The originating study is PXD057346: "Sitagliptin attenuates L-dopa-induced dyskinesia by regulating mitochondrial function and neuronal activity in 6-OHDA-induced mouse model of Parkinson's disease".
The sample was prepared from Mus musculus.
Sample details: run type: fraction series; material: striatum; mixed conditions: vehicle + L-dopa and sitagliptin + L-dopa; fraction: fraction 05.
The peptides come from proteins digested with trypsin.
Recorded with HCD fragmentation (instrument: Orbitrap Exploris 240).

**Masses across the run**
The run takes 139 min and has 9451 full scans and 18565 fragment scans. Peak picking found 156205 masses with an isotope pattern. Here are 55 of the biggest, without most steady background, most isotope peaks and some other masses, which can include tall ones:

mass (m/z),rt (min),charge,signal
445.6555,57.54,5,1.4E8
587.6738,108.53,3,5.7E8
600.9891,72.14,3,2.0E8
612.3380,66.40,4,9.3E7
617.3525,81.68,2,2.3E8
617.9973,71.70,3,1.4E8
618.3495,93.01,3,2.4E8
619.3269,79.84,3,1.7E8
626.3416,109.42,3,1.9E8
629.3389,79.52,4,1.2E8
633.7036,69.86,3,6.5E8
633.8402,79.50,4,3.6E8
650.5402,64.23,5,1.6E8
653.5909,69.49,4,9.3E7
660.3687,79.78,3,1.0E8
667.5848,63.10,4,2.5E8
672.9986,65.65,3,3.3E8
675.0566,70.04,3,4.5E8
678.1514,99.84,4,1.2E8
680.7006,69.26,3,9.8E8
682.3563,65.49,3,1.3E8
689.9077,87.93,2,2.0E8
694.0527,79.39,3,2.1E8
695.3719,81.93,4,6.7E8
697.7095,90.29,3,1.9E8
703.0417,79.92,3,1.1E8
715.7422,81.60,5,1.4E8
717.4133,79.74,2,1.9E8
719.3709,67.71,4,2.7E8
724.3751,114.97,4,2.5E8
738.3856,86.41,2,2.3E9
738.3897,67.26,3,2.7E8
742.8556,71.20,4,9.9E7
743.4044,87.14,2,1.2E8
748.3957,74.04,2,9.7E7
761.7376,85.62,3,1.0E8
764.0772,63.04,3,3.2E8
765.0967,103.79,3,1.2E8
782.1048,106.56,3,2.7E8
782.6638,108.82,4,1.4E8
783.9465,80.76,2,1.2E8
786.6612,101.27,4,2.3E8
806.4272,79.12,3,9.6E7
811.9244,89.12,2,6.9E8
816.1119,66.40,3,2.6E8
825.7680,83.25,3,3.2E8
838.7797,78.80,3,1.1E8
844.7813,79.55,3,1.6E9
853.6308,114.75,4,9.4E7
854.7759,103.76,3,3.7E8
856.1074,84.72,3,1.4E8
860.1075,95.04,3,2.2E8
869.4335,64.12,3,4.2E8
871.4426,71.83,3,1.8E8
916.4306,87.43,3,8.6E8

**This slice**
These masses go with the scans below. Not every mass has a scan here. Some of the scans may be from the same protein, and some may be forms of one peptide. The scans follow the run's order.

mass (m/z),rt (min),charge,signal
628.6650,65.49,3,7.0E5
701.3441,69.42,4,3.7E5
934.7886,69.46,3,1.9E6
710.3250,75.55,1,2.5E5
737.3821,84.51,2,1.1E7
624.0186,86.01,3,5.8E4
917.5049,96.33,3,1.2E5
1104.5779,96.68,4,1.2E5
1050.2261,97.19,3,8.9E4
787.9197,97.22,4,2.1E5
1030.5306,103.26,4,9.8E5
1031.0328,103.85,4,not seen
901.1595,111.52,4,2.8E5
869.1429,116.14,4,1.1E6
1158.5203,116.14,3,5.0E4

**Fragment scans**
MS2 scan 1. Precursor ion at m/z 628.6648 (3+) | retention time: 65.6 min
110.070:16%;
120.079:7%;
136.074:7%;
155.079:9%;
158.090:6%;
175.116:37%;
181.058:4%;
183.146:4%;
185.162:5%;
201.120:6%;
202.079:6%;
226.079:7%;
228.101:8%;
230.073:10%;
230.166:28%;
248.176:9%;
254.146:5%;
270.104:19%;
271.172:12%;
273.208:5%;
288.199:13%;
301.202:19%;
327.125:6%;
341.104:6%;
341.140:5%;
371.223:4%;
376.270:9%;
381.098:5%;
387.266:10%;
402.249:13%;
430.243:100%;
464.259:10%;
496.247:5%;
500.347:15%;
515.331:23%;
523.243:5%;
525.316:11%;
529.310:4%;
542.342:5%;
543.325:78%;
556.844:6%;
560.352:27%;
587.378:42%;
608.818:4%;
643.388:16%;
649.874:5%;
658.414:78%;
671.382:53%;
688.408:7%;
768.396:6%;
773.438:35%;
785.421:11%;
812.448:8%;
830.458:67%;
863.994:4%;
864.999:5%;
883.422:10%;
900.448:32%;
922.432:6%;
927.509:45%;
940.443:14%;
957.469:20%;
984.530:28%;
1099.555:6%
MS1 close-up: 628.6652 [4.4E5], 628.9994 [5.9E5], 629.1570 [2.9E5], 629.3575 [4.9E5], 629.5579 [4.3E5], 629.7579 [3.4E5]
Peptide candidates: {"(+229.16)-AELQNDGPGDASLVLR": 0.99}
Protein: Hyaluronan and proteoglycan link protein 4 (Hapln4, Q80WM4)
Annotation: 430.243 b(2), 658.414 y(6), 543.325 b(3), 830.458 y(8), 671.382 b(4), 927.509 y(9), 587.378 y(5), 175.116 y(1), 773.438 y(7), 900.448 b(6), 230.166 intact tag, 984.530 y(10), 515.331 a(3), 957.469 b(7), 301.202 b(1), 270.104 internal DGP, 643.388 a(4), 500.347 y(4), 940.443 b(7)-NH3, 402.249 a(2), 288.199 y(2), 271.172 y(2)-NH3, 785.421 b(5), 525.316 b(3)-H2O, 464.259 y(9)++, 883.422 b(6)-NH3, 387.266 y(3), 230.073 internal ND, 155.079 internal GP, 812.448 y(8)-H2O, 158.090 y(1)-NH3, 768.396 b(5)-NH3, 202.079 internal ND-CO, 201.120 internal SL, 327.125 internal DGPG, 1099.555 y(11), 341.140 internal PGDA, 273.208 a(1), 371.223 internal ASLV

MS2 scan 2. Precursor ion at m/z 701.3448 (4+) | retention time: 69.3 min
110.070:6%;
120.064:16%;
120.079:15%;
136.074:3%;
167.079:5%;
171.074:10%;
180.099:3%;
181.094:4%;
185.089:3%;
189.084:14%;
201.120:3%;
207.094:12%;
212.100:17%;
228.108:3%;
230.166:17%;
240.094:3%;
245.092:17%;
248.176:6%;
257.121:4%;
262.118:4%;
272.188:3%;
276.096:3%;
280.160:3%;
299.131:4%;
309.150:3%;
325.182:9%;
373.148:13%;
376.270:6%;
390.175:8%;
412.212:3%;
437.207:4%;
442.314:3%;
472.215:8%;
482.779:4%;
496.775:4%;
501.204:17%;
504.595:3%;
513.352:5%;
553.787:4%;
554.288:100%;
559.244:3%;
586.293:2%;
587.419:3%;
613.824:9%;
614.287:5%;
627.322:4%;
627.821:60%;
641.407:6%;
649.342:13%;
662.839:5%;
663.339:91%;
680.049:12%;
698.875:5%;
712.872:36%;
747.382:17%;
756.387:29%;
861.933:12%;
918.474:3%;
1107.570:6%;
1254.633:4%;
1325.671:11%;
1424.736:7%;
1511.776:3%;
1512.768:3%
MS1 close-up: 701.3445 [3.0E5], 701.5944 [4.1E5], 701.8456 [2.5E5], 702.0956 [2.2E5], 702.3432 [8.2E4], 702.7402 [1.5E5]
Peptide candidates: {"(+229.16)-K(+229.16)STGC(+57.02)DFAVSPNLM(+15.99)PM(+15.99)QQIST": 0.99}
Protein: Succinyl-CoA:3-ketoacid coenzyme A transferase 1, mitochondrial (Oxct1, Q9D0K2)
Annotation: 554.288 b(6)++, 663.339 b(8)++, 627.821 b(7)++, 712.872 b(9)++, 756.387 b(10)++, 501.204 internal PM(+15.99)QQ, 212.100 internal PN, 245.092 internal M(+15.99)P, 747.382 b(10)-H2O++, 230.166 intact tag, 120.064 y(1), 120.079 imm(F), 189.084 y(2)-H2O, 373.148 internal PM(+15.99)Q, 861.933 b(12)++, 207.094 y(2), 1325.671 b(8), 325.182 internal PNL, 472.215 internal PNLM(+15.99), 1424.736 b(9), 1107.570 b(6), 167.079 internal SP-H2O, 614.287 internal PM(+15.99)QQI, 299.131 internal SPN, 1254.633 b(7), 257.121 internal QQ, 496.775 b(5)++, 1512.768 b(10) isotope, 412.212 internal SPNL, 185.089 internal SP, 1511.776 b(10), 201.120 internal IS, 587.419 b(1), 276.096 internal M(+15.99)Q, 918.474 b(13)++

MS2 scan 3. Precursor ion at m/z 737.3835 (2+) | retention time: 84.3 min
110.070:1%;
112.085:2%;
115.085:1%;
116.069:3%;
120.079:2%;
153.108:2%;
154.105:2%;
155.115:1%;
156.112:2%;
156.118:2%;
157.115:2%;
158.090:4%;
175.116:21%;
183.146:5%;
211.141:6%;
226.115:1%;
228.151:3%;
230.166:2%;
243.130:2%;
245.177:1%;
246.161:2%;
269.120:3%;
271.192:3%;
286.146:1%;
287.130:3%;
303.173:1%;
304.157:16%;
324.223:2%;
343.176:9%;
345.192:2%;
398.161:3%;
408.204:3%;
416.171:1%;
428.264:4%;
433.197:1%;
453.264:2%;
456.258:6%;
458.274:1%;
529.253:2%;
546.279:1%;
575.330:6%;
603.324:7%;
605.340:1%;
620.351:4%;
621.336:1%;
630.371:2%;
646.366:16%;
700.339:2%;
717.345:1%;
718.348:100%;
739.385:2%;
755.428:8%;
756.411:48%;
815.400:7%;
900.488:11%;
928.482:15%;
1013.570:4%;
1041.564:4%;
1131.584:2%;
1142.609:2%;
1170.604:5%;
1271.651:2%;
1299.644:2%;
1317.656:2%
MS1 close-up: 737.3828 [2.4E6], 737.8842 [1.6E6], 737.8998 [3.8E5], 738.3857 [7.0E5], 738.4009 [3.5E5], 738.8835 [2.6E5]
Peptide candidates: {"(+229.16)-APIDTSNIEER": 0.50}
Protein: Exosome complex component RRP45 (Exosc9, Q9JHI7), if the peptide is right
Annotation: 175.116 y(1), 304.157 y(2), 928.482 b(7), 900.488 a(7), 1170.604 b(9), 158.090 y(1)-NH3, 1013.570 a(8), 1041.564 b(8), 287.130 y(2)-NH3, 1142.609 a(9), 112.085 imm(R-NH3), 230.166 intact tag, 529.253 y(4)-NH3, 1271.651 a(10), 1299.644 b(10), 433.197 y(3), 416.171 y(3)-NH3, 546.279 y(4), 286.146 y(2)-H2O

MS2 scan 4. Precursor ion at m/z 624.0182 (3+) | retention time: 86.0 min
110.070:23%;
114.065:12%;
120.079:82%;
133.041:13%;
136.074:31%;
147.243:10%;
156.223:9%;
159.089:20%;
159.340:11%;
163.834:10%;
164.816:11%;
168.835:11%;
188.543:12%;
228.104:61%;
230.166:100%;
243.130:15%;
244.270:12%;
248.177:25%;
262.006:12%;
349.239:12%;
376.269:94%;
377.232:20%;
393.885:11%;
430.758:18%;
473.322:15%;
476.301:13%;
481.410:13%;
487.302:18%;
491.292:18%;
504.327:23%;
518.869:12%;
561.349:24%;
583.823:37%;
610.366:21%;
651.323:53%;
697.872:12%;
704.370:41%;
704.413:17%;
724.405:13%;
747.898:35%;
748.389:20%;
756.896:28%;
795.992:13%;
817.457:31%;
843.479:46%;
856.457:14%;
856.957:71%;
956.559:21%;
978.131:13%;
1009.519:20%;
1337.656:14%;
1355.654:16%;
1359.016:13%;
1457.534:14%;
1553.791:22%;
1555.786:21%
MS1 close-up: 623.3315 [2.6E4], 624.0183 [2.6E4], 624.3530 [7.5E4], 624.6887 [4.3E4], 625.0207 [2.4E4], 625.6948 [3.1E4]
Peptide candidates: {"(+229.16)-FVLDRIFVC(+57.02)DK(+229.16)": 0.99}
Protein: Carbohydrate sulfotransferase 10 (Chst10, Q6PGK7)
Annotation: 230.166 intact tag, 376.269 y(1), 120.079 imm(F), 651.323 y(3), 843.479 b(5)-NH3, 583.823 y(7)++, 747.898 b(10)++, 956.559 b(6)-NH3, 610.366 b(8)++, 377.232 b(1), 487.302 b(6)++, 430.758 b(5)++, 491.292 y(2), 704.413 b(4), 133.041 imm(C(cam)), 476.301 b(2), 349.239 a(1), 697.872 y(9)++

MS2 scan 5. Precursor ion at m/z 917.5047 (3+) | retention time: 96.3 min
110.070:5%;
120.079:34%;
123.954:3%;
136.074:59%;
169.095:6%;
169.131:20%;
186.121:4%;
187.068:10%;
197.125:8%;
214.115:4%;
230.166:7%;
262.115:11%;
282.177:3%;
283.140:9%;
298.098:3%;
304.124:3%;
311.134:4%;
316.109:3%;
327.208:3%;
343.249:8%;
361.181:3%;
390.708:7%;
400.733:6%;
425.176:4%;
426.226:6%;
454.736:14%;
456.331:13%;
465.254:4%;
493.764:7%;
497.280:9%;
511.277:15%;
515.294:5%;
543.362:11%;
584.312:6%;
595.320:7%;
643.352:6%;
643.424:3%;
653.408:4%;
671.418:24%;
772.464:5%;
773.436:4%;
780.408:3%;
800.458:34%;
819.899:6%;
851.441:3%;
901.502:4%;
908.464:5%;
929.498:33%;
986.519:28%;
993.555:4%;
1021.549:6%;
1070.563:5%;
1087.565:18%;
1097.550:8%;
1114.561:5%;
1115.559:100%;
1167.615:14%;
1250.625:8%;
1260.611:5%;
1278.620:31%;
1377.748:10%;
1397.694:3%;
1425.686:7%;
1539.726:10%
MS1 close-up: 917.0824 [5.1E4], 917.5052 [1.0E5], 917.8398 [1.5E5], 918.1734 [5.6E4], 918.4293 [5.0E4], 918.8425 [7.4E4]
Peptide candidates: {"(+229.16)-LGDQHAGLPALAPIPPAEVSGLEIR": 0.90}
Protein: Thrombospondin-3 (Thbs3, Q05895)
Annotation: 511.277 b(8)++, 454.736 b(7)++, 1167.615 y(11), 1377.748 y(13), 497.280 b(3)-H2O, 343.249 b(1), 230.166 intact tag, 595.320 b(10)++, 390.708 b(5)++, 584.312 y(11)++, 643.352 b(4), 1021.549 b(8), 426.226 b(6)++, 515.294 b(3), 110.070 imm(H), 1070.563 y(10), 908.464 b(7), 773.436 y(7), 993.555 a(8), 780.408 b(5), 851.441 b(6)

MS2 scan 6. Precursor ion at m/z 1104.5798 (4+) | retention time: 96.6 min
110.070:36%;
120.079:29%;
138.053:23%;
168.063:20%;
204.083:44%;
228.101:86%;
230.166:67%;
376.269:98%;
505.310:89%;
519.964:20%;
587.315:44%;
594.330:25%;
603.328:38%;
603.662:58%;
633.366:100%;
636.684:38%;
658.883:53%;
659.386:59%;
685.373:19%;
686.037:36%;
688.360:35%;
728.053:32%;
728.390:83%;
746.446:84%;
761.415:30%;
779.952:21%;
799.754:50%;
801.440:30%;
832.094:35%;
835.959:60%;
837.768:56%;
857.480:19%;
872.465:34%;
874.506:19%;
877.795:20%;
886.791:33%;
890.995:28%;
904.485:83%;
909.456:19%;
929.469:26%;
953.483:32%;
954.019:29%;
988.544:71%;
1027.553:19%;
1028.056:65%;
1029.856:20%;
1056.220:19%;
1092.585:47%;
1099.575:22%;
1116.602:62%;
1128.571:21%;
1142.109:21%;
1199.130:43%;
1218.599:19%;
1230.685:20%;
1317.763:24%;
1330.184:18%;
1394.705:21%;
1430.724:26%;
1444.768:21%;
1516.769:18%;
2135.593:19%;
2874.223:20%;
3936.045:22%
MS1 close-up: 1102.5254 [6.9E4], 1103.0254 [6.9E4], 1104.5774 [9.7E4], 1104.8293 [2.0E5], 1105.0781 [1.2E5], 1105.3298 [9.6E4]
Peptide candidates: {"(+229.16)-ELDTIASK(+229.16)PAGEHVFQVDNFEALNTIQNQLQEK(+229.16) with an M+1 precursor": 0.90}
Protein: Integrin alpha-M (Itgam, P05555)
Annotation: 633.366 y(3), 376.269 y(1), 505.310 y(2), 746.446 y(4), 728.390 b(16)+++ isotope, 904.485 b(13)++, 988.544 y(6), 230.166 intact tag, 1028.056 b(15)++ isotope, 1116.602 y(7), 835.959 b(12)++, 659.386 b(8)++ isotope, 603.662 b(13)+++ isotope, 658.883 b(8)++, 587.315 b(3), 603.328 b(13)+++, 110.070 imm(H), 688.360 b(4), 728.053 b(16)+++, 801.440 b(5), 954.019 b(14)++, 120.079 imm(F), 929.469 b(21)+++, 1099.575 y(7)-NH3, 1444.768 y(10), 874.506 y(5), 857.480 y(5)-NH3, 1027.553 b(15)++, 685.373 b(15)+++

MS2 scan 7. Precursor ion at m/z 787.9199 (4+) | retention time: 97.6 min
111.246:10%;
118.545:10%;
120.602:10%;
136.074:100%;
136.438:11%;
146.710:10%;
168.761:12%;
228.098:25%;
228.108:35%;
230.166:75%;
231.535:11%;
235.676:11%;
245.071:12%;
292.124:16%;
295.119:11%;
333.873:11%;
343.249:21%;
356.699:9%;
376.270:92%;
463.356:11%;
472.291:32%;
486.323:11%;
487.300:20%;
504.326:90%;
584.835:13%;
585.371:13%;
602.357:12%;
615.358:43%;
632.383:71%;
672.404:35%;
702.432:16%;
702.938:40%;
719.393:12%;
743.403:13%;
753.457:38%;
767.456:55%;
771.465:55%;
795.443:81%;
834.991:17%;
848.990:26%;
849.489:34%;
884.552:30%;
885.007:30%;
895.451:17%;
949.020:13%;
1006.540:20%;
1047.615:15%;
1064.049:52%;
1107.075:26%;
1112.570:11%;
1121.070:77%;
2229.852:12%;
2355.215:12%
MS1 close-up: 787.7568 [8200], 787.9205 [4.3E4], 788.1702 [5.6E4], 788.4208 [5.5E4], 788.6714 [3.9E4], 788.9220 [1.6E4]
Peptide candidates: {"(+229.16)-LELSVLYK(+229.16)EYAEDDNIYQQK(+229.16)": 0.99}
Protein: Ubiquitin thioesterase OTUB1 (Otub1, Q7TQI3)
Annotation: 136.074 imm(Y), 376.270 y(1), 504.326 y(2), 795.443 y(4), 1121.070 b(15)++, 230.166 intact tag, 632.383 y(3), 767.456 b(9)++, 771.465 b(5), 1064.049 b(14)++, 615.358 y(3)-NH3, 702.938 b(8)++, 753.457 b(5)-H2O, 672.404 b(4), 849.489 b(10)++ isotope, 472.291 b(2), 884.552 b(6), 848.990 b(10)++, 343.249 b(1), 1006.540 b(13)++, 487.300 y(2)-NH3, 292.124 internal YQ, 1047.615 b(7), 949.020 b(12)++, 585.371 b(3), 245.071 internal ED

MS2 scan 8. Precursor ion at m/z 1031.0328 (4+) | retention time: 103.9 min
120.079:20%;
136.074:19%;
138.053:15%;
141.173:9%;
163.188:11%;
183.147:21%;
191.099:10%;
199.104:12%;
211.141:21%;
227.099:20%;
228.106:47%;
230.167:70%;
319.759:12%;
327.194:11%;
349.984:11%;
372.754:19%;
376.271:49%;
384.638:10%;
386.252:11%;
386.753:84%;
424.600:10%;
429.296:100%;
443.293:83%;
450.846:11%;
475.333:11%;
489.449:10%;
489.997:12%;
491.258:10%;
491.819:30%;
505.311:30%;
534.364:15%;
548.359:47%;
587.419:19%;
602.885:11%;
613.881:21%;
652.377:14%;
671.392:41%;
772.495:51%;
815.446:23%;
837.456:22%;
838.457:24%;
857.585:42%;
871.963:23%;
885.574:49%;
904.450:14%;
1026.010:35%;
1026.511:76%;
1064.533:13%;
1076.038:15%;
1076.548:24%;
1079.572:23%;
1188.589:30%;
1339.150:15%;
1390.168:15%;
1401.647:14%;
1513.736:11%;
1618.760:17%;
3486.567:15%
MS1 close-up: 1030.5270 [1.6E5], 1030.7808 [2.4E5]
Peptide candidates: {"(+229.16)-K(+229.16)ANIPIMDTGENPEVPFPRDMIDLEANFEK(+229.16) with an M+3 precursor": 0.90}
Protein: V-type proton ATPase 116 kDa subunit a 1 (Atp6v0a1, Q9Z1G4)
Annotation: 386.753 b(3)++, 443.293 b(4)++, 1026.511 y(15)++ isotope, 230.167 intact tag, 772.495 b(3), 885.574 b(4), 376.271 y(1), 548.359 b(6)++, 857.585 a(4), 671.392 b(8)++, 1026.010 y(15)++, 1188.589 y(18)++, 505.311 y(2), 491.819 b(5)++, 838.457 y(5) isotope, 1079.572 y(7), 871.963 b(12)++, 837.456 y(5), 211.141 internal IP, 613.881 b(7)++, 183.147 internal IP-CO, 120.079 imm(F), 227.099 internal PE, 587.419 b(1), 652.377 y(3), 199.104 internal PE-CO

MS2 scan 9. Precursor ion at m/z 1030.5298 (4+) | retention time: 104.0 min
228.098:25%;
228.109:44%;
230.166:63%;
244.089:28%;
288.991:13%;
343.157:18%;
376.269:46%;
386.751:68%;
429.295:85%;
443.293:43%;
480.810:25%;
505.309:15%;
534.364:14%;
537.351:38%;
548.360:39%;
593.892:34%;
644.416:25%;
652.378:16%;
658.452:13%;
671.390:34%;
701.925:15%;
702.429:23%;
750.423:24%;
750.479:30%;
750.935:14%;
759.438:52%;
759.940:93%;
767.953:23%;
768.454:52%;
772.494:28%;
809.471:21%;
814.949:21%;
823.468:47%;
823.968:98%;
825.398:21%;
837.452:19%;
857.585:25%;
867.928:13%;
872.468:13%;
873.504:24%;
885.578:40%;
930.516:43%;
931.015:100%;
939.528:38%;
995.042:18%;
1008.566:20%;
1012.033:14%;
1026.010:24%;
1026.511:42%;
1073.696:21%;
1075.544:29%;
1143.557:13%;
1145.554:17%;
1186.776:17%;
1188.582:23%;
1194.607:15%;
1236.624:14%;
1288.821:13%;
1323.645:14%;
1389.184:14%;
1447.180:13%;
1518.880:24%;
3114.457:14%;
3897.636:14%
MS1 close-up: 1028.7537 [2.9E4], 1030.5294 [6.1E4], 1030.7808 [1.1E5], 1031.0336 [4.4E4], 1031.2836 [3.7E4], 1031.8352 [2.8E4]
Peptide candidates: {"(+229.16)-K(+229.16)ANIPIMDTGENPEVPFPRDMIDLEANFEK(+229.16) with an M+1 precursor": 0.55, "(+229.16)-K(+229.16)ANIPIMDTGEN(+0.98)PEVPFPRDMIDLEANFEK(+229.16)": 0.30}
Protein: V-type proton ATPase 116 kDa subunit a 1 (Atp6v0a1, Q9Z1G4)
Annotation under the best match: 386.751 b(3)++, 230.166 intact tag, 376.269 y(1), 443.293 b(4)++, 1026.511 y(15)++ isotope, 885.578 b(4), 548.360 b(6)++, 671.390 b(8)++, 1075.544 y(16)++, 772.494 b(3), 857.585 a(4), 1026.010 y(15)++, 750.423 b(10)++, 1188.582 y(18)++, 814.949 b(11)++, 837.452 y(5), 652.378 y(3), 1194.607 y(8), 505.309 y(2), 658.452 b(2)

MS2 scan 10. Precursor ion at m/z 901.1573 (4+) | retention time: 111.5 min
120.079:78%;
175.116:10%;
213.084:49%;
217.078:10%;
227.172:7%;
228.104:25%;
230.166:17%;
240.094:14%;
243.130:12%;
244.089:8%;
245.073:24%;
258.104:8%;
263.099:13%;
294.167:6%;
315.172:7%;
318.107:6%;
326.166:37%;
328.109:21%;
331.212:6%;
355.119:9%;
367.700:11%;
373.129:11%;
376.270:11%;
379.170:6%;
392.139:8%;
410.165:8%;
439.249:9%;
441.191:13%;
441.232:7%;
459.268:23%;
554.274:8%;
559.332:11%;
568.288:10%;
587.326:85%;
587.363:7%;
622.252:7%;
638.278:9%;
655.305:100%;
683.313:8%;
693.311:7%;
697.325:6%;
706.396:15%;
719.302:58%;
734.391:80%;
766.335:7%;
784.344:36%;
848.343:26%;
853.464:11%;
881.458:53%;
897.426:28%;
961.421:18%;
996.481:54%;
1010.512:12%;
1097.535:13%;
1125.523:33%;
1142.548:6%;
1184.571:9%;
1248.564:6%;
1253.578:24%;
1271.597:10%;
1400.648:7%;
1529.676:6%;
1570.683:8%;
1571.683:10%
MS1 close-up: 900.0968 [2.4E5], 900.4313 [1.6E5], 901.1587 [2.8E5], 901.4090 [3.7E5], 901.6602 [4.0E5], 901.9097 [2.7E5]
Peptide candidates: {"(+229.16)-TQQFFDEQMADPDLLEESSSLLEPNEM(+15.99)GR": 0.99}
Protein: a variant or close relative of V-type proton ATPase 116 kDa subunit a 1 (Atp6v0a1, Q9Z1G4)
Annotation: 655.305 y(6)-CH4SO, 587.326 b(3), 734.391 b(4), 120.079 imm(F), 719.302 y(6), 996.481 b(6), 881.458 b(5), 213.084 internal DP, 326.166 internal PDL, 784.344 y(7)-CH4SO, 1125.523 b(7), 897.426 y(8)-CH4SO, 848.343 y(7), 245.073 internal DE, 1253.578 b(8), 459.268 b(2), 328.109 internal DPD, 961.421 y(8), 230.166 intact tag, 706.396 a(4), 240.094 internal EQ-H2O, 1097.535 a(7), 441.191 internal DPDL, 263.099 internal FD, 243.130 internal LE, 1010.512 y(9)-CH4SO, 559.332 a(3), 373.129 internal DEQ, 853.464 a(5), 568.288 internal PDLLE, 1571.683 b(11) isotope, 175.116 y(1), 217.078 internal ES, 1271.597 y(12)-CH4SO, 355.119 internal DEQ-H2O, 439.249 internal PDLL, 1184.571 y(11)-CH4SO, 244.089 internal NE, 392.139 internal FDE, 258.104 internal EQ, 1570.683 b(11), 410.165 internal FFD, 315.172 y(3)-CH4SO, 622.252 y(5), 227.172 internal LL, 1400.648 y(13)-CH4SO, 331.212 b(1), 318.107 internal MAD, 379.170 y(3), 1529.676 y(14)-CH4SO, 697.325 internal PDLLEE, 1248.564 y(11)

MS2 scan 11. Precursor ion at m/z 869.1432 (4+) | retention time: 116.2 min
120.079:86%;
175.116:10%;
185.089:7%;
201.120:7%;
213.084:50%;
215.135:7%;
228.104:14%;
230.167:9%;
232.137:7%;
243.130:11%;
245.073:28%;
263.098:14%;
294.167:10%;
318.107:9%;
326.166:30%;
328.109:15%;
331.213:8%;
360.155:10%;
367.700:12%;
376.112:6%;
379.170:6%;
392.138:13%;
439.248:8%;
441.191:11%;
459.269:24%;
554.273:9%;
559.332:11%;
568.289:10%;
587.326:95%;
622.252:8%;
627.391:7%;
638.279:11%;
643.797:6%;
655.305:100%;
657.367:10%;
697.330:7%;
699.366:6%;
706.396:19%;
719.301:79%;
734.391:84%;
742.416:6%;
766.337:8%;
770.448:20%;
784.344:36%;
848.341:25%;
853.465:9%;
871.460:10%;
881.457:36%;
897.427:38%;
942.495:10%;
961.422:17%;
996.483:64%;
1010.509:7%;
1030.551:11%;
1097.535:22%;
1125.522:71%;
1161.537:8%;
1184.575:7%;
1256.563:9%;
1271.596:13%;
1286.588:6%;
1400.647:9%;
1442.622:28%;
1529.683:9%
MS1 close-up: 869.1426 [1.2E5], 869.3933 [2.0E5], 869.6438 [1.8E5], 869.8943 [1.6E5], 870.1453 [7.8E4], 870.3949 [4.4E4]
Peptide candidates: {"(+229.16)-TQQFFDEMADPDLLEESSSLLEPNEM(+15.99)GR": 0.99}
Protein: a variant or close relative of V-type proton ATPase 116 kDa subunit a 1 (Atp6v0a1, Q9Z1G4)
Annotation: 655.305 y(6)-CH4SO, 587.326 b(3), 120.079 imm(F), 734.391 b(4), 719.301 y(6), 1125.522 b(7), 996.483 b(6), 213.084 internal DP, 897.427 y(8)-CH4SO, 881.457 b(5), 784.344 y(7)-CH4SO, 326.166 internal PDL, 245.073 internal DE, 1442.622 b(10), 848.341 y(7), 459.269 b(2), 1097.535 a(7), 706.396 a(4), 961.422 y(8), 328.109 internal DPD, 263.098 internal FD, 392.138 internal FDE, 1271.596 y(12)-CH4SO, 441.191 internal DPDL, 243.130 internal LE, 559.332 a(3), 568.289 internal PDLLE, 175.116 y(1), 360.155 y(6)++, 1400.647 y(13)-CH4SO, 318.107 internal MAD, 1256.563 b(8), 230.167 intact tag, 853.465 a(5), 1529.683 y(14)-CH4SO, 1161.537 y(10), 331.213 b(1), 622.252 y(5), 439.248 internal PDLL, 232.137 y(2), 1010.509 y(9)-CH4SO, 1184.575 y(11)-CH4SO, 697.330 internal PDLLEE, 201.120 internal SL, 215.135 internal LE-CO, 185.089 internal DP-CO, 379.170 y(3), 376.112 internal DEM

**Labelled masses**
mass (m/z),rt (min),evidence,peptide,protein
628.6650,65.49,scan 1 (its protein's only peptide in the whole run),(+229.16)-AELQNDGPGDASLVLR,Hapln4 (rests on one peptide)
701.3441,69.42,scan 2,(+229.16)-K(+229.16)STGC(+57.02)DFAVSPNLM(+15.99)PM(+15.99)QQIST,Oxct1
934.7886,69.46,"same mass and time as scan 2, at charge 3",(+229.16)-K(+229.16)STGC(+57.02)DFAVSPNLM(+15.99)PM(+15.99)QQIST,Oxct1
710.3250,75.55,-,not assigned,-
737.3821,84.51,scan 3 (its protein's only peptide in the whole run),(+229.16)-APIDTSNIEER (uncertain),"Exosc9, if the peptide is right (rests on one peptide)"
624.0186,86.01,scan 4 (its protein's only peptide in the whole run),(+229.16)-FVLDRIFVC(+57.02)DK(+229.16),Chst10 (rests on one peptide)
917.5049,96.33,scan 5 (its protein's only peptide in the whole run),(+229.16)-LGDQHAGLPALAPIPPAEVSGLEIR,Thbs3 (rests on one peptide)
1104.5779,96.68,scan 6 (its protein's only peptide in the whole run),(+229.16)-ELDTIASK(+229.16)PAGEHVFQVDNFEALNTIQNQLQEK(+229.16) with an M+1 precursor,Itgam (rests on one peptide)
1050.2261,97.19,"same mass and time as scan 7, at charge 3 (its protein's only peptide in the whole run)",(+229.16)-LELSVLYK(+229.16)EYAEDDNIYQQK(+229.16),Otub1 (rests on one peptide)
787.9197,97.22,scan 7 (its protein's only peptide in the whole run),(+229.16)-LELSVLYK(+229.16)EYAEDDNIYQQK(+229.16),Otub1 (rests on one peptide)
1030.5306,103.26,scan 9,(+229.16)-K(+229.16)ANIPIMDTGENPEVPFPRDMIDLEANFEK(+229.16) with an M+1 precursor (uncertain),Atp6v0a1
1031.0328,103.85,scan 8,(+229.16)-K(+229.16)ANIPIMDTGENPEVPFPRDMIDLEANFEK(+229.16) with an M+3 precursor,Atp6v0a1
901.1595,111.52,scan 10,(+229.16)-TQQFFDEQMADPDLLEESSSLLEPNEM(+15.99)GR,a variant or close relative of Atp6v0a1
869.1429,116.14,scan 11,(+229.16)-TQQFFDEMADPDLLEESSSLLEPNEM(+15.99)GR,a variant or close relative of Atp6v0a1
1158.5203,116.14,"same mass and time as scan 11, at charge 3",(+229.16)-TQQFFDEMADPDLLEESSSLLEPNEM(+15.99)GR,a variant or close relative of Atp6v0a1

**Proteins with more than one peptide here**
- Scans 8, 9, 10 and 11: 3 peptides of V-type proton ATPase 116 kDa subunit a 1 (Atp6v0a1, Q9Z1G4) or of its close relatives.